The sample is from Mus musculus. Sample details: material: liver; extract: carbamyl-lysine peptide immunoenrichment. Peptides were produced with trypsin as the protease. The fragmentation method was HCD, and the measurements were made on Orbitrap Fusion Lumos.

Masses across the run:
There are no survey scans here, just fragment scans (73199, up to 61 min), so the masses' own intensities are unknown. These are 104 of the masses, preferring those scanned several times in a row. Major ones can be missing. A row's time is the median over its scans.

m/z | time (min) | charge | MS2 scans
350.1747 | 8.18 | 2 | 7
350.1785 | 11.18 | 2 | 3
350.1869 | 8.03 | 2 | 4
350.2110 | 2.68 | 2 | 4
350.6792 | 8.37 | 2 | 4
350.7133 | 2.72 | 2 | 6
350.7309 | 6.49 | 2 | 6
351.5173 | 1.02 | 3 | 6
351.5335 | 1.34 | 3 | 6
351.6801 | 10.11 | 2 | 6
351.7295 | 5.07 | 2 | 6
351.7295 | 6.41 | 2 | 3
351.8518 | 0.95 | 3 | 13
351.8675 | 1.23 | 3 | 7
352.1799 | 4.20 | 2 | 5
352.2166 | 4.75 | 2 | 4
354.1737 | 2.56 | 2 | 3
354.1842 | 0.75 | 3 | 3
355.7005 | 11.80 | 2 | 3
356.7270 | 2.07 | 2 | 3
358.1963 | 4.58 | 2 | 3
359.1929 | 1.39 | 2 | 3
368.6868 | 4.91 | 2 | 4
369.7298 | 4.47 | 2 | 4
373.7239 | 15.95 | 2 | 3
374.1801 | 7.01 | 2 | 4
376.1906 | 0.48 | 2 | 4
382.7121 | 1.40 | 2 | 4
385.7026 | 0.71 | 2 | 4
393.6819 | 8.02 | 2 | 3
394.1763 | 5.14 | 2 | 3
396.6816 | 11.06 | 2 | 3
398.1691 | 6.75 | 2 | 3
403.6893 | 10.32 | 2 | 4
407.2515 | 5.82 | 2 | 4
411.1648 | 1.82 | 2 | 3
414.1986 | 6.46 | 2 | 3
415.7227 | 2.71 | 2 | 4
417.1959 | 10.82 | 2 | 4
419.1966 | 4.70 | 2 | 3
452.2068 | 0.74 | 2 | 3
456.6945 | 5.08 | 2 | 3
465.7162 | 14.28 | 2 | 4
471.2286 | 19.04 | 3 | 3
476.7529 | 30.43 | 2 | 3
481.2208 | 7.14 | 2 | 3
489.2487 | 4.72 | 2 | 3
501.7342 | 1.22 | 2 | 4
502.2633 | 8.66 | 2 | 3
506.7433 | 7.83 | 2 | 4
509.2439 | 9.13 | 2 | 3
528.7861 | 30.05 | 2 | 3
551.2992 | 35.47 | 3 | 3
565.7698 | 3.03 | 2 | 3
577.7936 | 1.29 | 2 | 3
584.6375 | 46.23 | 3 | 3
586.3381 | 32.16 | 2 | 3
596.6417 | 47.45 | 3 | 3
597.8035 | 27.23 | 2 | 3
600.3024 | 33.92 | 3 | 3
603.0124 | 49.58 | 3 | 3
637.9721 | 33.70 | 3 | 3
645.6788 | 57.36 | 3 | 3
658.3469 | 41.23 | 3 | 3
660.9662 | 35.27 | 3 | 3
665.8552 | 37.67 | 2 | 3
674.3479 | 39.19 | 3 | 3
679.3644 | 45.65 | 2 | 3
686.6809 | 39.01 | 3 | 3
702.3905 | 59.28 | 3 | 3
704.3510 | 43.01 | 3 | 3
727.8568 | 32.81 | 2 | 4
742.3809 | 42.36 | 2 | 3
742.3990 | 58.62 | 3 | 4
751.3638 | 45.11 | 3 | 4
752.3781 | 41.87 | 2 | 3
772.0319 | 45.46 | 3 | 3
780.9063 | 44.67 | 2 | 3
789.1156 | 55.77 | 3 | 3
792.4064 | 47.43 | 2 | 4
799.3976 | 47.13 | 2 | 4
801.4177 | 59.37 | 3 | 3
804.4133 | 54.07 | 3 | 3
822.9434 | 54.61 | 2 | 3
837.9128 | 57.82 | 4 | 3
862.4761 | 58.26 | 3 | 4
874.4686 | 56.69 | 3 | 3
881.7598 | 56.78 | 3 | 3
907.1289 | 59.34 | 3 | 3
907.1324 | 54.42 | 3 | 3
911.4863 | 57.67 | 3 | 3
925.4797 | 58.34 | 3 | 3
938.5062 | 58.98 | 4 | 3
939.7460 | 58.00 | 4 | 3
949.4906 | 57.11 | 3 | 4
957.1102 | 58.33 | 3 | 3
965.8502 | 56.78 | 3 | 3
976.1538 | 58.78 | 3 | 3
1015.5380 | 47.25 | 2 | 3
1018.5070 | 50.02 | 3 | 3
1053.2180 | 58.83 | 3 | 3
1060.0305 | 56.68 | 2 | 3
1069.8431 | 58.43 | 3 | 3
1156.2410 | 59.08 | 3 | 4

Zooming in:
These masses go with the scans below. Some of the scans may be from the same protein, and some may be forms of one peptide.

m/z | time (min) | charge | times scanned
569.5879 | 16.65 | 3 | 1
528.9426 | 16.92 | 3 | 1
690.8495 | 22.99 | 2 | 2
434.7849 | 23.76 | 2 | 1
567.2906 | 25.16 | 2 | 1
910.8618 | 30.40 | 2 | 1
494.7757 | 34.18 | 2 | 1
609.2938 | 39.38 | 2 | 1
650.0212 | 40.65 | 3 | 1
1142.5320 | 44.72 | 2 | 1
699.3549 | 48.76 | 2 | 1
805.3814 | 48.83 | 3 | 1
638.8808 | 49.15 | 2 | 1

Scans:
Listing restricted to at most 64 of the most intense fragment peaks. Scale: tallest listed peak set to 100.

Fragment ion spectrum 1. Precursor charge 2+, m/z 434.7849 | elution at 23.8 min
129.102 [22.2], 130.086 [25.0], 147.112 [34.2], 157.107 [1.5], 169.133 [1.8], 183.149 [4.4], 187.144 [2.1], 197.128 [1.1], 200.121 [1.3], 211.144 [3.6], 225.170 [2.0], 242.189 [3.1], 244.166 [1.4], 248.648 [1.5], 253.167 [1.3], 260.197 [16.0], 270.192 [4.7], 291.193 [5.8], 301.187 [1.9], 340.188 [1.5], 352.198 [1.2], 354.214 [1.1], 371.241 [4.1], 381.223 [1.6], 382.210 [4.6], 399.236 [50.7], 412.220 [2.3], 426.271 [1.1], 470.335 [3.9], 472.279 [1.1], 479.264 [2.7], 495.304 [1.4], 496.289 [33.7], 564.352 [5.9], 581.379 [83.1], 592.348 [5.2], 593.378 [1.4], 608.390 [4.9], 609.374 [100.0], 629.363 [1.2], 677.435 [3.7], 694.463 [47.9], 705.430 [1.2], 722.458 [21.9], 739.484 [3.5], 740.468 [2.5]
Annotated peaks: 147.112 is y1; 260.197 is y2; 470.335 is y4; 270.192 is b2; 399.236 is b3; 496.289 is b4; 248.648 is b4^2+; 609.374 is b5; 722.458 is b6; 129.102 is y1-H2O; 130.086 is y1-NH3; 242.189 is y2-H2O; 253.167 is b2-NH3; 381.223 is b3-H2O; 382.210 is b3-NH3; 479.264 is b4-NH3; 592.348 is b5-NH3; 705.430 is b6-NH3; 371.241 is a3; 581.379 is a5; 694.463 is a6; 426.271 is precursor-NH3^2+; 183.149 is int(PI-CO); 211.144 is int(PI); 340.188 is int(LEP)
Best hit: RLEPIIK, near certain, 99%

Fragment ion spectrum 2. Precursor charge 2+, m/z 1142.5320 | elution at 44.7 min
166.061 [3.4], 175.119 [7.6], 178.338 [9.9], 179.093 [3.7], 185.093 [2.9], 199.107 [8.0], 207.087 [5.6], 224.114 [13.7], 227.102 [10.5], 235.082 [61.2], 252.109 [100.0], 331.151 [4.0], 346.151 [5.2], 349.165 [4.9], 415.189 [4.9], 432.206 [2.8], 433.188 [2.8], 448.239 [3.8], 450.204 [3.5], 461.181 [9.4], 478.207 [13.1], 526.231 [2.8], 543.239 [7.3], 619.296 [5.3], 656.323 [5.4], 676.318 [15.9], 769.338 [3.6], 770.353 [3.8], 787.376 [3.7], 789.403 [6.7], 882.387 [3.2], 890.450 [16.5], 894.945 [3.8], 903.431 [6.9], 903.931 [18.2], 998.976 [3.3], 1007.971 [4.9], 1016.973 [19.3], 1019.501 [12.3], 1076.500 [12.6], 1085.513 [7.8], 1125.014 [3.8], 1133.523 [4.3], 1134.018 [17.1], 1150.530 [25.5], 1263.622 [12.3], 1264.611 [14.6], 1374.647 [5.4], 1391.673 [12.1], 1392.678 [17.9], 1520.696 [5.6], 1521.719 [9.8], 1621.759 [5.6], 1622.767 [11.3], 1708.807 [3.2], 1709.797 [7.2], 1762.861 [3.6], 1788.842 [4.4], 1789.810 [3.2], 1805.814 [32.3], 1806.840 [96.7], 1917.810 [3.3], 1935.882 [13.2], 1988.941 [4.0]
Annotated peaks: 175.119 is y1; 448.239 is y3; 619.296 is y5; 676.318 is y6; 789.403 is y7; 890.450 is y8; 1019.501 is y9; 1150.530 is y10; 1263.622 is y11; 1391.673 is y12; 1520.696 is y13; 1621.759 is y14; 1708.807 is y15; 903.431 is y16^2+; 252.109 is b2; 349.165 is b3; 478.207 is b4; 1133.523 is b10; 1374.647 is y12-NH3; 1788.842 is y16-NH3; 1007.971 is y18-NH3^2+; 1076.500 is y19-NH3^2+; 235.082 is b2-NH3; 331.151 is b3-H2O; 461.181 is b4-NH3; 224.114 is a2; 185.093 is int(PS); 199.107 is int(PE-CO); 227.102 is int(PE); 543.239 is int(PSTEQ); 656.323 is int(PSTEQI); 903.931 is y16^2+ isotope; 1392.678 is y12 isotope; 1622.767 is y14 isotope; 1709.797 is y15 isotope
Best hit: NHPEPSTEQIMETLGGNLC[+57.0215]R as its M+1 isotope, very likely, 85%; else NHPEPSTEQ[+0.9840]IMETLGGNLC[+57.0215]R, long shot, 15%

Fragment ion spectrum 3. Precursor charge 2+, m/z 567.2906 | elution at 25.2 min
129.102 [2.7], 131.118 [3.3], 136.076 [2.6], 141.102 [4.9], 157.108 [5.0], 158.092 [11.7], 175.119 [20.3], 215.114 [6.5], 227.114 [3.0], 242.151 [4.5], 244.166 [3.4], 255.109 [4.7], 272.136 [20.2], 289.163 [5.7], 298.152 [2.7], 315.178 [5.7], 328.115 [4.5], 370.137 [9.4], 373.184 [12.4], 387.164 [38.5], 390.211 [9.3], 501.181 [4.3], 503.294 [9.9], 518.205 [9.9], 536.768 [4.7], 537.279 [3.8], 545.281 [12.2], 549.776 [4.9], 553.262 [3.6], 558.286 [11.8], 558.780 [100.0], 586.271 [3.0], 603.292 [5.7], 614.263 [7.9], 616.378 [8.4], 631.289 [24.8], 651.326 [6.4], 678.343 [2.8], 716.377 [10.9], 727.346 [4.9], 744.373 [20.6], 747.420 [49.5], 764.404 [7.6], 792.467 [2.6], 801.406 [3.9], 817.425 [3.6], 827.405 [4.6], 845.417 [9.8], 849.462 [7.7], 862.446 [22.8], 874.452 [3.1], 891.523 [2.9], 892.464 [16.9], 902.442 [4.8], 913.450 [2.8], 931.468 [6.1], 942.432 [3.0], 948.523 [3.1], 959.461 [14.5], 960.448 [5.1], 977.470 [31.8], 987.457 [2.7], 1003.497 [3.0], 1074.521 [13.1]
Annotated peaks: 175.119 is y1; 289.163 is y3; 390.211 is y4; 503.294 is y5; 616.378 is y6; 747.420 is y7; 862.446 is y8; 977.470 is y9; 272.136 is b2; 387.164 is b3; 518.205 is b4; 631.289 is b5; 744.373 is b6; 845.417 is b7; 902.442 is b8; 959.461 is b9; 157.108 is y1-H2O; 158.092 is y1-NH3; 215.114 is y2-NH3; 373.184 is y4-NH3; 960.448 is y9-NH3; 255.109 is b2-NH3; 370.137 is b3-NH3; 501.181 is b4-NH3; 614.263 is b5-NH3; 727.346 is b6-NH3; 827.405 is b7-H2O; 942.432 is b9-NH3; 603.292 is a5; 716.377 is a6; 817.425 is a7; 874.452 is a8; 931.468 is a9; 558.286 is precursor-H2O^2+; 558.780 is precursor-NH3^2+
Best hit: RDDMLITGGR, near certain, 99%

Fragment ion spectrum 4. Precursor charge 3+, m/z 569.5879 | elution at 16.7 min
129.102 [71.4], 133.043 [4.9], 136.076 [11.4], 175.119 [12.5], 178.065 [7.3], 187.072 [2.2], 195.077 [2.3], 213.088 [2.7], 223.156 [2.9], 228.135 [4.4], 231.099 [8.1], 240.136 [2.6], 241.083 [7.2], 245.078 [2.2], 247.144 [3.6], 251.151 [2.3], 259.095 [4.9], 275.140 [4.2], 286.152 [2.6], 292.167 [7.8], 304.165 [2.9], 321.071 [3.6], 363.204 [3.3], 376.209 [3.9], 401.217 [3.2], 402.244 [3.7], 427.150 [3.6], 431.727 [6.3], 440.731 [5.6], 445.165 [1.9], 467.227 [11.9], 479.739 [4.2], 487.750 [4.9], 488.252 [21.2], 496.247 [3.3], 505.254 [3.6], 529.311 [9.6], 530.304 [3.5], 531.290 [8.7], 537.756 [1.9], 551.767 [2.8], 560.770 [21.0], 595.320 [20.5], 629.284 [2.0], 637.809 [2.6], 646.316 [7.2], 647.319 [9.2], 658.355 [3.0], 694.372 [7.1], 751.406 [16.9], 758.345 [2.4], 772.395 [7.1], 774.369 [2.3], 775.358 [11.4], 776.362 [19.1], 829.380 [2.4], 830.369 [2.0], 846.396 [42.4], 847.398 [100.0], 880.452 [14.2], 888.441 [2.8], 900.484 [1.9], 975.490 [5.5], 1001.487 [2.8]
Annotated peaks: 529.311 is y4; 658.355 is y5; 772.395 is y6; 900.484 is y7; 321.071 is b2; 129.102 is y1-H2O; 133.043 is a1
Best hit: C[+57.0215]C[+57.0215]LDEEKNEPERK, very likely, 90%
Another precursor seems to contribute: YKAEDEVQR, 2+, precursor 569.28. Ions: 175.119 is y1; 292.167 is b2; 363.204 is b3; 402.244 is y3; 531.290 is y4; 646.316 is y5; 775.358 is y6; 846.396 is y7

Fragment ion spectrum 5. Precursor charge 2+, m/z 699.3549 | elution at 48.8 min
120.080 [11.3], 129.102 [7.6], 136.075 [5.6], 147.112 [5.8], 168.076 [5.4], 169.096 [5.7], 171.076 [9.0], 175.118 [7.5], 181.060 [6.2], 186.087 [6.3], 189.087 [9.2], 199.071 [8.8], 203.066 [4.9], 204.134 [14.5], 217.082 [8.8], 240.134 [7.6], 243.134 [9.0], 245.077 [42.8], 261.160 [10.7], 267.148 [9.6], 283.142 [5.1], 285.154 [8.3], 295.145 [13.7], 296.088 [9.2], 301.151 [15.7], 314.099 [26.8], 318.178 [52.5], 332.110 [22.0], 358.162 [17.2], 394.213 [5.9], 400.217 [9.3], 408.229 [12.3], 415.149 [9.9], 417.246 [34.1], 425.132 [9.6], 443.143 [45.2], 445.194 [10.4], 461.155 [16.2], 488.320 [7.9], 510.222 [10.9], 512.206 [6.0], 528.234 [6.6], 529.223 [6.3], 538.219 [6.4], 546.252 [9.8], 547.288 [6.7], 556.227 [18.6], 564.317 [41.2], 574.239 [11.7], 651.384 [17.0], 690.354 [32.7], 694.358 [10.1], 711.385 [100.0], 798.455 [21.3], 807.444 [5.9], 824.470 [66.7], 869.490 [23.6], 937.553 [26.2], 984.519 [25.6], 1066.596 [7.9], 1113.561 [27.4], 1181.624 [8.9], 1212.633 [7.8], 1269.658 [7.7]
Annotated peaks: 147.112 is y1; 204.134 is y2; 318.178 is y3; 417.246 is y4; 564.317 is y5; 711.385 is y6; 824.470 is y7; 937.553 is y8; 1066.596 is y9; 1181.624 is y10; 217.082 is b2; 332.110 is b3; 461.155 is b4; 574.239 is b5; 129.102 is y1-H2O; 301.151 is y3-NH3; 400.217 is y4-NH3; 547.288 is y5-NH3; 694.358 is y6-NH3; 807.444 is y7-NH3; 199.071 is b2-H2O; 314.099 is b3-H2O; 443.143 is b4-H2O; 556.227 is b5-H2O; 189.087 is a2; 690.354 is precursor-H2O^2+; 203.066 is int(SD); 243.134 is int(EL); 245.077 is int(DE); 261.160 is int(IF); 267.148 is int(FF-CO); 295.145 is int(FF); 358.162 is int(DEL); 394.213 is int(FFV); 408.229 is int(IFF); 445.194 is int(SDEL); 120.080 is F immonium
Best hit: ESDELIFFVNGK, very likely, 90%

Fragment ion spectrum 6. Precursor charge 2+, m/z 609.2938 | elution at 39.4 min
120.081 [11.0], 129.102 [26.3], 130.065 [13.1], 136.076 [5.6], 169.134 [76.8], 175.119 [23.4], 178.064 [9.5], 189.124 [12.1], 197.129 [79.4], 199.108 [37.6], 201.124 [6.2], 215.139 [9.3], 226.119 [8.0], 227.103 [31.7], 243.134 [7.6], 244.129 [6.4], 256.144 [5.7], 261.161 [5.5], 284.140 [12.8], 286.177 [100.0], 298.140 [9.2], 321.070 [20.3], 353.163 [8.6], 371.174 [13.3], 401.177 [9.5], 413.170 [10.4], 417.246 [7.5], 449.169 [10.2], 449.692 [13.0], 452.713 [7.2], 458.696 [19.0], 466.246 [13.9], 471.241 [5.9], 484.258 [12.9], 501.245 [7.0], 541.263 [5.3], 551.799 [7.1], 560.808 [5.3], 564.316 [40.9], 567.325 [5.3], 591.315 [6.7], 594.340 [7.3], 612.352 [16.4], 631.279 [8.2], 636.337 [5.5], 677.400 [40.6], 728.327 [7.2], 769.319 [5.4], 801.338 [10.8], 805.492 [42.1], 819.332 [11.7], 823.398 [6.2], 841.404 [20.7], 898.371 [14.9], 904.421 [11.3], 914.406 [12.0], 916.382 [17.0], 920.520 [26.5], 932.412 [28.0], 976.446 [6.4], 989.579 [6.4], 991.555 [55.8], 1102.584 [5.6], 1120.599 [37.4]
Annotated peaks: 189.124 is y2; 286.177 is y3; 321.070 is b2; 449.169 is b3; 819.332 is b6; 932.412 is b7; 914.406 is b7-H2O; 904.421 is a7
Best hit: C[+57.0215]C[+57.0215]KPWSIPVA, near certain, 99%

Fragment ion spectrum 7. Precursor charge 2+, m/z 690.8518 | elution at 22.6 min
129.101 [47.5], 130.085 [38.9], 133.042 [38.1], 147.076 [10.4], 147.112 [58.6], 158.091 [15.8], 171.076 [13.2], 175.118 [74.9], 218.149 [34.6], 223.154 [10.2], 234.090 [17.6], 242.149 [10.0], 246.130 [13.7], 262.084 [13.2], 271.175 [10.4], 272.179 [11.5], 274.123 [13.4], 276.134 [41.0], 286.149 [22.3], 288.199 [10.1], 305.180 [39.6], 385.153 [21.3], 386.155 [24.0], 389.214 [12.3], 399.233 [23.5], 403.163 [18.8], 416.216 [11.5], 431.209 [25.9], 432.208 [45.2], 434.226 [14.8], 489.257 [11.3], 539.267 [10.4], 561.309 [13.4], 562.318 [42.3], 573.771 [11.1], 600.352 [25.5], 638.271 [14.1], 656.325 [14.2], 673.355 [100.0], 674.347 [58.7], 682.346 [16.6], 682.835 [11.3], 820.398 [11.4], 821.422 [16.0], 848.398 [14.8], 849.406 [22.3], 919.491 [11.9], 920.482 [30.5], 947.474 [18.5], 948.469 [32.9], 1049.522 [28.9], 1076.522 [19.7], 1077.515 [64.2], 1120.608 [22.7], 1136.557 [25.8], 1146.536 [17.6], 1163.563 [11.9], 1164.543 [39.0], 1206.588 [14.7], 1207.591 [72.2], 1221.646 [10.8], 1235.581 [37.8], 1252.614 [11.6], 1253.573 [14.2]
Annotated peaks: 147.112 is y1; 218.149 is y2; 305.180 is y3; 434.226 is y4; 262.084 is b2; 638.271 is b5; 848.398 is b7; 947.474 is b8; 1076.522 is b9; 1163.563 is b10; 129.101 is y1-H2O; 130.085 is y1-NH3; 416.216 is y4-H2O; 1146.536 is b10-NH3; 573.771 is b10-NH3^2+; 133.042 is a1; 234.090 is a2; 682.346 is precursor-NH3^2+
Best hit: C[+57.0215]TGYRPIVESAK, near certain, 99%

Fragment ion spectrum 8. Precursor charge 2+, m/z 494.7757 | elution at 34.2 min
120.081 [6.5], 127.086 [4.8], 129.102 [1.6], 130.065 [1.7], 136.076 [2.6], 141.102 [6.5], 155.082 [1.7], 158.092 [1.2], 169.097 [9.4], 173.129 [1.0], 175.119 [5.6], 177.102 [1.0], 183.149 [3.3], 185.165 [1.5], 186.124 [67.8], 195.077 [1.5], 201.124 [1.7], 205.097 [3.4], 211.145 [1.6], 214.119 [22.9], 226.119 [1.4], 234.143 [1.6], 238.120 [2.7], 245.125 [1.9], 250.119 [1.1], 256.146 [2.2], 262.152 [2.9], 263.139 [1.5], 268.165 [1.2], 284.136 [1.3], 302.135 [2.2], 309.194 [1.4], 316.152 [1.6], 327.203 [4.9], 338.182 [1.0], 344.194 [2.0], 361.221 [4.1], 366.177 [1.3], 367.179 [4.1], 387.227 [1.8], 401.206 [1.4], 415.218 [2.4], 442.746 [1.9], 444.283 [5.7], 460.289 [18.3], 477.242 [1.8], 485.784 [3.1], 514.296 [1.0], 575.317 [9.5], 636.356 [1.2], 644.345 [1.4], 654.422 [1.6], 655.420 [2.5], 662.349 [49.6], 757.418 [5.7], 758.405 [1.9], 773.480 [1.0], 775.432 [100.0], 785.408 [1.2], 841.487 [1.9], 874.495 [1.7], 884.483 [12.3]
Annotated peaks: 175.119 is y1; 262.152 is y2; 361.221 is y3; 460.289 is y4; 575.317 is y5; 662.349 is y6; 775.432 is y7; 874.495 is y8; 214.119 is b2; 327.203 is b3; 158.092 is y1-NH3; 245.125 is y2-NH3; 344.194 is y3-NH3; 757.418 is y7-H2O; 758.405 is y7-NH3; 309.194 is b3-H2O; 186.124 is a2; 173.129 is int(LS-CO); 201.124 is int(LS); 302.135 is int(SDV); 316.152 is int(LSD); 401.206 is int(SDVV); 415.218 is int(VLSD)
Best hit: NVLSDVVSR, near certain, 99%

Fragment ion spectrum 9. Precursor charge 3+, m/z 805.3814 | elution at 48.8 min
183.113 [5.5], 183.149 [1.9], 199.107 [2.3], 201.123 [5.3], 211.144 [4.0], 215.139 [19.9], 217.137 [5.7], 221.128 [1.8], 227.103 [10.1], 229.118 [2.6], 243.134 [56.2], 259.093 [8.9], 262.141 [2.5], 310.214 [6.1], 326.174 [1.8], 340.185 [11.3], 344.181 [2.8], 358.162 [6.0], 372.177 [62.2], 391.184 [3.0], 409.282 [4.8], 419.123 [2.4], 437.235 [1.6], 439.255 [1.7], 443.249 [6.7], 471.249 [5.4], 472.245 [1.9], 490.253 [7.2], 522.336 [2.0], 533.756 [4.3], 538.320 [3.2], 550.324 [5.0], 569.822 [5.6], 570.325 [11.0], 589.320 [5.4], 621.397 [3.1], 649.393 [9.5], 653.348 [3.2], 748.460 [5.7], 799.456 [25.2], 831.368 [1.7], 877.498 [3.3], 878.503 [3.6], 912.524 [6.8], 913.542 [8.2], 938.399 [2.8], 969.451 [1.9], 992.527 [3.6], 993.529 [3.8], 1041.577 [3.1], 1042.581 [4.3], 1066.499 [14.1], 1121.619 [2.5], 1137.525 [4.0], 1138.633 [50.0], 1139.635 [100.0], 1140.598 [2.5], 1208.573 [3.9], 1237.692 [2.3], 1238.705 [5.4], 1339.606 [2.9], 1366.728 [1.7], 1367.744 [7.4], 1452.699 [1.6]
Annotated peaks: 969.451 is y8; 1066.499 is y9; 533.756 is y9^2+; 1137.525 is y10; 1208.573 is y11; 1339.606 is y12; 1452.699 is y13; 217.137 is a2
Best hit: MIC[+57.0215]EEVSLLMAAPGGMEEYRK, very likely, 90%
Another precursor seems to contribute: IEEVPELPLVVEDK, 2+, precursor 804.94. Ions: 243.134 is b2; 262.141 is y2; 372.177 is b3; 391.184 is y3; 471.249 is b4; 490.253 is y4; 589.320 is y5; 799.456 is y7; 1041.577 is y9; 1138.633 is y10

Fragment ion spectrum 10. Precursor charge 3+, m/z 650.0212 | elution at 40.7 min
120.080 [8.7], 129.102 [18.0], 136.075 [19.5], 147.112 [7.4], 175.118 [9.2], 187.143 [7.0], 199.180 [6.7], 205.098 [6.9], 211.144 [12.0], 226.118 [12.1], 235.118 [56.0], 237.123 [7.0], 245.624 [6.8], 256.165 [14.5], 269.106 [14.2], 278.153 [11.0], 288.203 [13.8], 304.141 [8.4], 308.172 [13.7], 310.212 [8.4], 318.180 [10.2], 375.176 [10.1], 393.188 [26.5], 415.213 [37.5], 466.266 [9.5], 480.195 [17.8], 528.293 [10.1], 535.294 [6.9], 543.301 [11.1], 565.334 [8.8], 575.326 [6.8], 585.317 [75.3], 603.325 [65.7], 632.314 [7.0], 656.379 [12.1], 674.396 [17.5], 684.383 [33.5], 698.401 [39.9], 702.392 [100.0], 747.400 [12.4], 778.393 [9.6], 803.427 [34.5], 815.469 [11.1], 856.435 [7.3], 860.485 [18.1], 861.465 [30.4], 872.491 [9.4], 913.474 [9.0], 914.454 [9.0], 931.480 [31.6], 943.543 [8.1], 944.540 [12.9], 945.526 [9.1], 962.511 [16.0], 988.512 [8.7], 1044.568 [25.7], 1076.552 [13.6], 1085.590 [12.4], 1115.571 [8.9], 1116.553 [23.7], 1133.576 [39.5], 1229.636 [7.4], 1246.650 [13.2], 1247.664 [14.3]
Annotated peaks: 147.112 is y1; 278.153 is y2; 415.213 is y3; 528.293 is y4; 585.317 is y5; 698.401 is y6; 861.465 is y7; 962.511 is y8; 1076.552 is y9; 1133.576 is y10; 1246.650 is y11; 235.118 is b2; 393.188 is b4; 245.624 is b5^2+; 603.325 is b6; 702.392 is b7; 815.469 is b8; 872.491 is b9; 129.102 is y1-H2O; 1115.571 is y10-H2O; 1116.553 is y10-NH3; 1229.636 is y11-NH3; 304.141 is b3-H2O; 375.176 is b4-H2O; 684.383 is b7-H2O; 535.294 is b11-H2O^2+; 575.326 is a6; 674.396 is a7; 211.144 is int(PL); 269.106 is int(HM); 308.172 is int(GLH); 310.212 is int(PLV); 466.266 is int(PSAPL); 565.334 is int(PSAPLV); 136.075 is Y immonium; 1247.664 is y11 isotope
Best hit: HPSAPLVIGNTYLGLHMK, near certain, 99%

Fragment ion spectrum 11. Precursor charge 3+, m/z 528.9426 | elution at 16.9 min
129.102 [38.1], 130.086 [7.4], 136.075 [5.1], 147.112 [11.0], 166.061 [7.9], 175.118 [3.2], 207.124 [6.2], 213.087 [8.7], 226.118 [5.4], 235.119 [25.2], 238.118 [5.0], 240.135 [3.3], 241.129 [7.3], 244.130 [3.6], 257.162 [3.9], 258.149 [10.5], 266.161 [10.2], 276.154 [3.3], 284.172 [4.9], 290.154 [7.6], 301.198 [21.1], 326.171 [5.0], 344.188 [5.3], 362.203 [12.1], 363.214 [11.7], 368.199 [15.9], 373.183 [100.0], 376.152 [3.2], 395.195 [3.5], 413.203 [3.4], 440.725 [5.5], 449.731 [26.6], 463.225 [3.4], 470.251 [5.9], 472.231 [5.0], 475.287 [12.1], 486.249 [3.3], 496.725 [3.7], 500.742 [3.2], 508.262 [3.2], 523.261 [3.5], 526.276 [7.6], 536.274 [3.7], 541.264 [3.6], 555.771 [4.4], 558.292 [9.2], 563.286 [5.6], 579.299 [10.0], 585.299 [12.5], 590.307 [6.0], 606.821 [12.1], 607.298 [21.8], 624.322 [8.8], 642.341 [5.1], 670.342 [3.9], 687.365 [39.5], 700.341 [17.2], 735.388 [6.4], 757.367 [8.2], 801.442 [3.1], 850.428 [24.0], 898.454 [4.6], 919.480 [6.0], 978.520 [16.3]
Annotated peaks: 147.112 is y1; 362.203 is y3; 475.287 is y4; 590.307 is y5; 687.365 is y6; 344.188 is y6^2+; 850.428 is y7; 978.520 is y8; 558.292 is y9^2+; 606.821 is y10^2+; 373.183 is b3; 607.298 is b5; 735.388 is b6; 368.199 is b6^2+; 898.454 is b7; 449.731 is b7^2+; 555.771 is b9^2+; 129.102 is y1-H2O; 130.086 is y1-NH3; 257.162 is y2-H2O; 258.149 is y2-NH3; 670.342 is y6-NH3; 241.129 is b2-NH3; 440.725 is b7-H2O^2+; 579.299 is a5; 523.261 is precursor-NH3^3+; 207.124 is int(PH-CO); 213.087 is int(DP); 235.119 is int(PH); 266.161 is int(HK); 326.171 is int(PDI); 363.214 is int(PHK); 376.152 is int(YPD); 413.203 is int(PDIS); 526.276 is int(PHKY); 541.264 is int(PDISQ); 136.075 is Y immonium
Best hit: TRDPHKYPDISQK, near certain, 99%

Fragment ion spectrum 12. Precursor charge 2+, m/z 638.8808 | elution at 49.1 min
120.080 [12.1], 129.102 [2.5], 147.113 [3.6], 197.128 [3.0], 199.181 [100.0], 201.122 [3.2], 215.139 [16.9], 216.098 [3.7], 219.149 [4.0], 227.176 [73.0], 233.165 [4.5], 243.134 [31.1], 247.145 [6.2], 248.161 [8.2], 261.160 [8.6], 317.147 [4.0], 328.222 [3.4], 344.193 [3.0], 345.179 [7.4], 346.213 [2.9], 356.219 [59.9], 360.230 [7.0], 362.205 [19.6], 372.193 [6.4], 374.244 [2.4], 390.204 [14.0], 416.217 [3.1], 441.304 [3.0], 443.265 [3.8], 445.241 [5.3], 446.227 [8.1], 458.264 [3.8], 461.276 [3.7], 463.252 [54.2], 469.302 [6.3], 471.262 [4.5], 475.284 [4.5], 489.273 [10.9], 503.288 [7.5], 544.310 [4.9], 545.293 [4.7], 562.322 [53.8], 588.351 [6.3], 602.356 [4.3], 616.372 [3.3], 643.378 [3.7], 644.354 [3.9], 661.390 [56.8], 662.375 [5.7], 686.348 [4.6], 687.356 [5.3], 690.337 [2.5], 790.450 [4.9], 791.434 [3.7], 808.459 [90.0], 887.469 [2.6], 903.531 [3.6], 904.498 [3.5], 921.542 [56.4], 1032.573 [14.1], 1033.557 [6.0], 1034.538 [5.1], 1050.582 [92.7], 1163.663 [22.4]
Annotated peaks: 147.113 is y1; 248.161 is y2; 362.205 is y3; 463.252 is y4; 562.322 is y5; 661.390 is y6; 808.459 is y7; 921.542 is y8; 461.276 is y8^2+; 1050.582 is y9; 1163.663 is y10; 227.176 is b2; 356.219 is b3; 469.302 is b4; 616.372 is b5; 129.102 is y1-H2O; 344.193 is y3-H2O; 345.179 is y3-NH3; 445.241 is y4-H2O; 446.227 is y4-NH3; 544.310 is y5-H2O; 545.293 is y5-NH3; 643.378 is y6-H2O; 790.450 is y7-H2O; 791.434 is y7-NH3; 903.531 is y8-H2O; 1032.573 is y9-H2O; 1033.557 is y9-NH3; 199.181 is a2; 328.222 is a3; 201.122 is int(VT); 215.139 is int(LE-CO); 216.098 is int(TN); 219.149 is int(FV-CO); 233.165 is int(LF-CO); 243.134 is int(LE); 247.145 is int(FV); 261.160 is int(LF); 317.147 is int(TNT); 346.213 is int(FVV); 360.230 is int(LFV); 372.193 is int(ELF-H2O); 390.204 is int(ELF); 416.217 is int(VTNT); 489.273 is int(ELFV); 503.288 is int(LELF); 120.080 is F immonium
Best hit: ILELFVVTNTK, near certain, 99%

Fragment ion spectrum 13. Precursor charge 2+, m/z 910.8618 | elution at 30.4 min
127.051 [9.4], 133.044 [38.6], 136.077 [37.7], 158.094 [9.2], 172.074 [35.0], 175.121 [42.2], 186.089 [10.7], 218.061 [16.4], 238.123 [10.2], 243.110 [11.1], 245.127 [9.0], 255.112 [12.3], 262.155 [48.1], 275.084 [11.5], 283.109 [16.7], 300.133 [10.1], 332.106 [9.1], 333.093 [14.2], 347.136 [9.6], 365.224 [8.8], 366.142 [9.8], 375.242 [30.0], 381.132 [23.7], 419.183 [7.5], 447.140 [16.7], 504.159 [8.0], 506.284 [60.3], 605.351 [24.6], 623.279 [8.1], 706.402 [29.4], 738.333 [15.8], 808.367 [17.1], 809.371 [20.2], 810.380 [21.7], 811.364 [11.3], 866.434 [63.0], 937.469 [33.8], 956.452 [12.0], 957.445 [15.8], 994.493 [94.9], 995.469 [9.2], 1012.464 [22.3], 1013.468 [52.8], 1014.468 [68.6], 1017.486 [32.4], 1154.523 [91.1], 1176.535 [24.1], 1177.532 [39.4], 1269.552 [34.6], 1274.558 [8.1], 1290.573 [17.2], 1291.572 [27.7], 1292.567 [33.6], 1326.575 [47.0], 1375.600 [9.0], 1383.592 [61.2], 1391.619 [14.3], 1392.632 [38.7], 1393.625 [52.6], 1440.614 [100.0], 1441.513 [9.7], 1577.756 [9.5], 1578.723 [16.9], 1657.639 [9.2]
Annotated peaks: 175.121 is y1; 262.155 is y2; 375.242 is y3; 506.284 is y4; 605.351 is y5; 706.402 is y6; 866.434 is y7; 937.469 is y8; 994.493 is y9; 1154.523 is y10; 1269.552 is y11; 1326.575 is y12; 1383.592 is y13; 1440.614 is y14; 381.132 is b3; 158.094 is y1-NH3; 245.127 is y2-NH3; 218.061 is int(GC[+57.0215]); 275.084 is int(GC[+57.0215]G); 332.106 is int(GC[+57.0215]GG); 333.093 is int(GDC[+57.0215]); 133.044 is C(cam) immonium; 136.077 is Y immonium
Best hit: YGC[+57.0215]GGGDC[+57.0215]GAC[+57.0215]TVMISR, near certain, 99%
Another precursor seems to contribute: GNAGQTNYGFANSTMER, 2+, precursor 909.40. Ions: 172.074 is b2; 243.110 is b3; 300.133 is b4; 808.367 is y7; 1012.464 is y9

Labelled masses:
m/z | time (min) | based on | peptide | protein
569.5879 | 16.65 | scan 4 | C[+57.0215]C[+57.0215]LDEEKNEPERK | Aox3
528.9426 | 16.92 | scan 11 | TRDPHKYPDISQK | Aox3
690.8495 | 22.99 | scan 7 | C[+57.0215]TGYRPIVESAK | Aox3
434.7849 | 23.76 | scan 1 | RLEPIIK | Aox3
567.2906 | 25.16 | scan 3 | RDDMLITGGR | Aox3
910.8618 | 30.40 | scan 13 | YGC[+57.0215]GGGDC[+57.0215]GAC[+57.0215]TVMISR | Aox3
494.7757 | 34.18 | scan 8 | NVLSDVVSR | Aox3
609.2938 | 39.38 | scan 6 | C[+57.0215]C[+57.0215]KPWSIPVA | Aox3
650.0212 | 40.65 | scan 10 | HPSAPLVIGNTYLGLHMK | Aox3
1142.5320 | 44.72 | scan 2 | NHPEPSTEQIMETLGGNLC[+57.0215]R as its M+1 isotope | Aox3
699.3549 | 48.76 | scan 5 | ESDELIFFVNGK | Aox3 (or a close relative)
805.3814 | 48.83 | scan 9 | MIC[+57.0215]EEVSLLMAAPGGMEEYRK | Aox3
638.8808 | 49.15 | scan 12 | ILELFVVTNTK | Aox3

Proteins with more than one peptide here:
- Scans 1, 2, 3, 4, 5, 6, 7, 8, 9, 10, 11, 12 and 13: 13 peptides of Aldehyde oxidase 3 (Aox3, G3X982). These scans cover residues 6-17, 45-61, 134-165, 182-194, 259-276, 291-301, 317-325, 496-516, 536-548, 835-844, 1105-1111 and 1326-1335 of its 1335 residues. 1 of the peptides could also come from a close relative.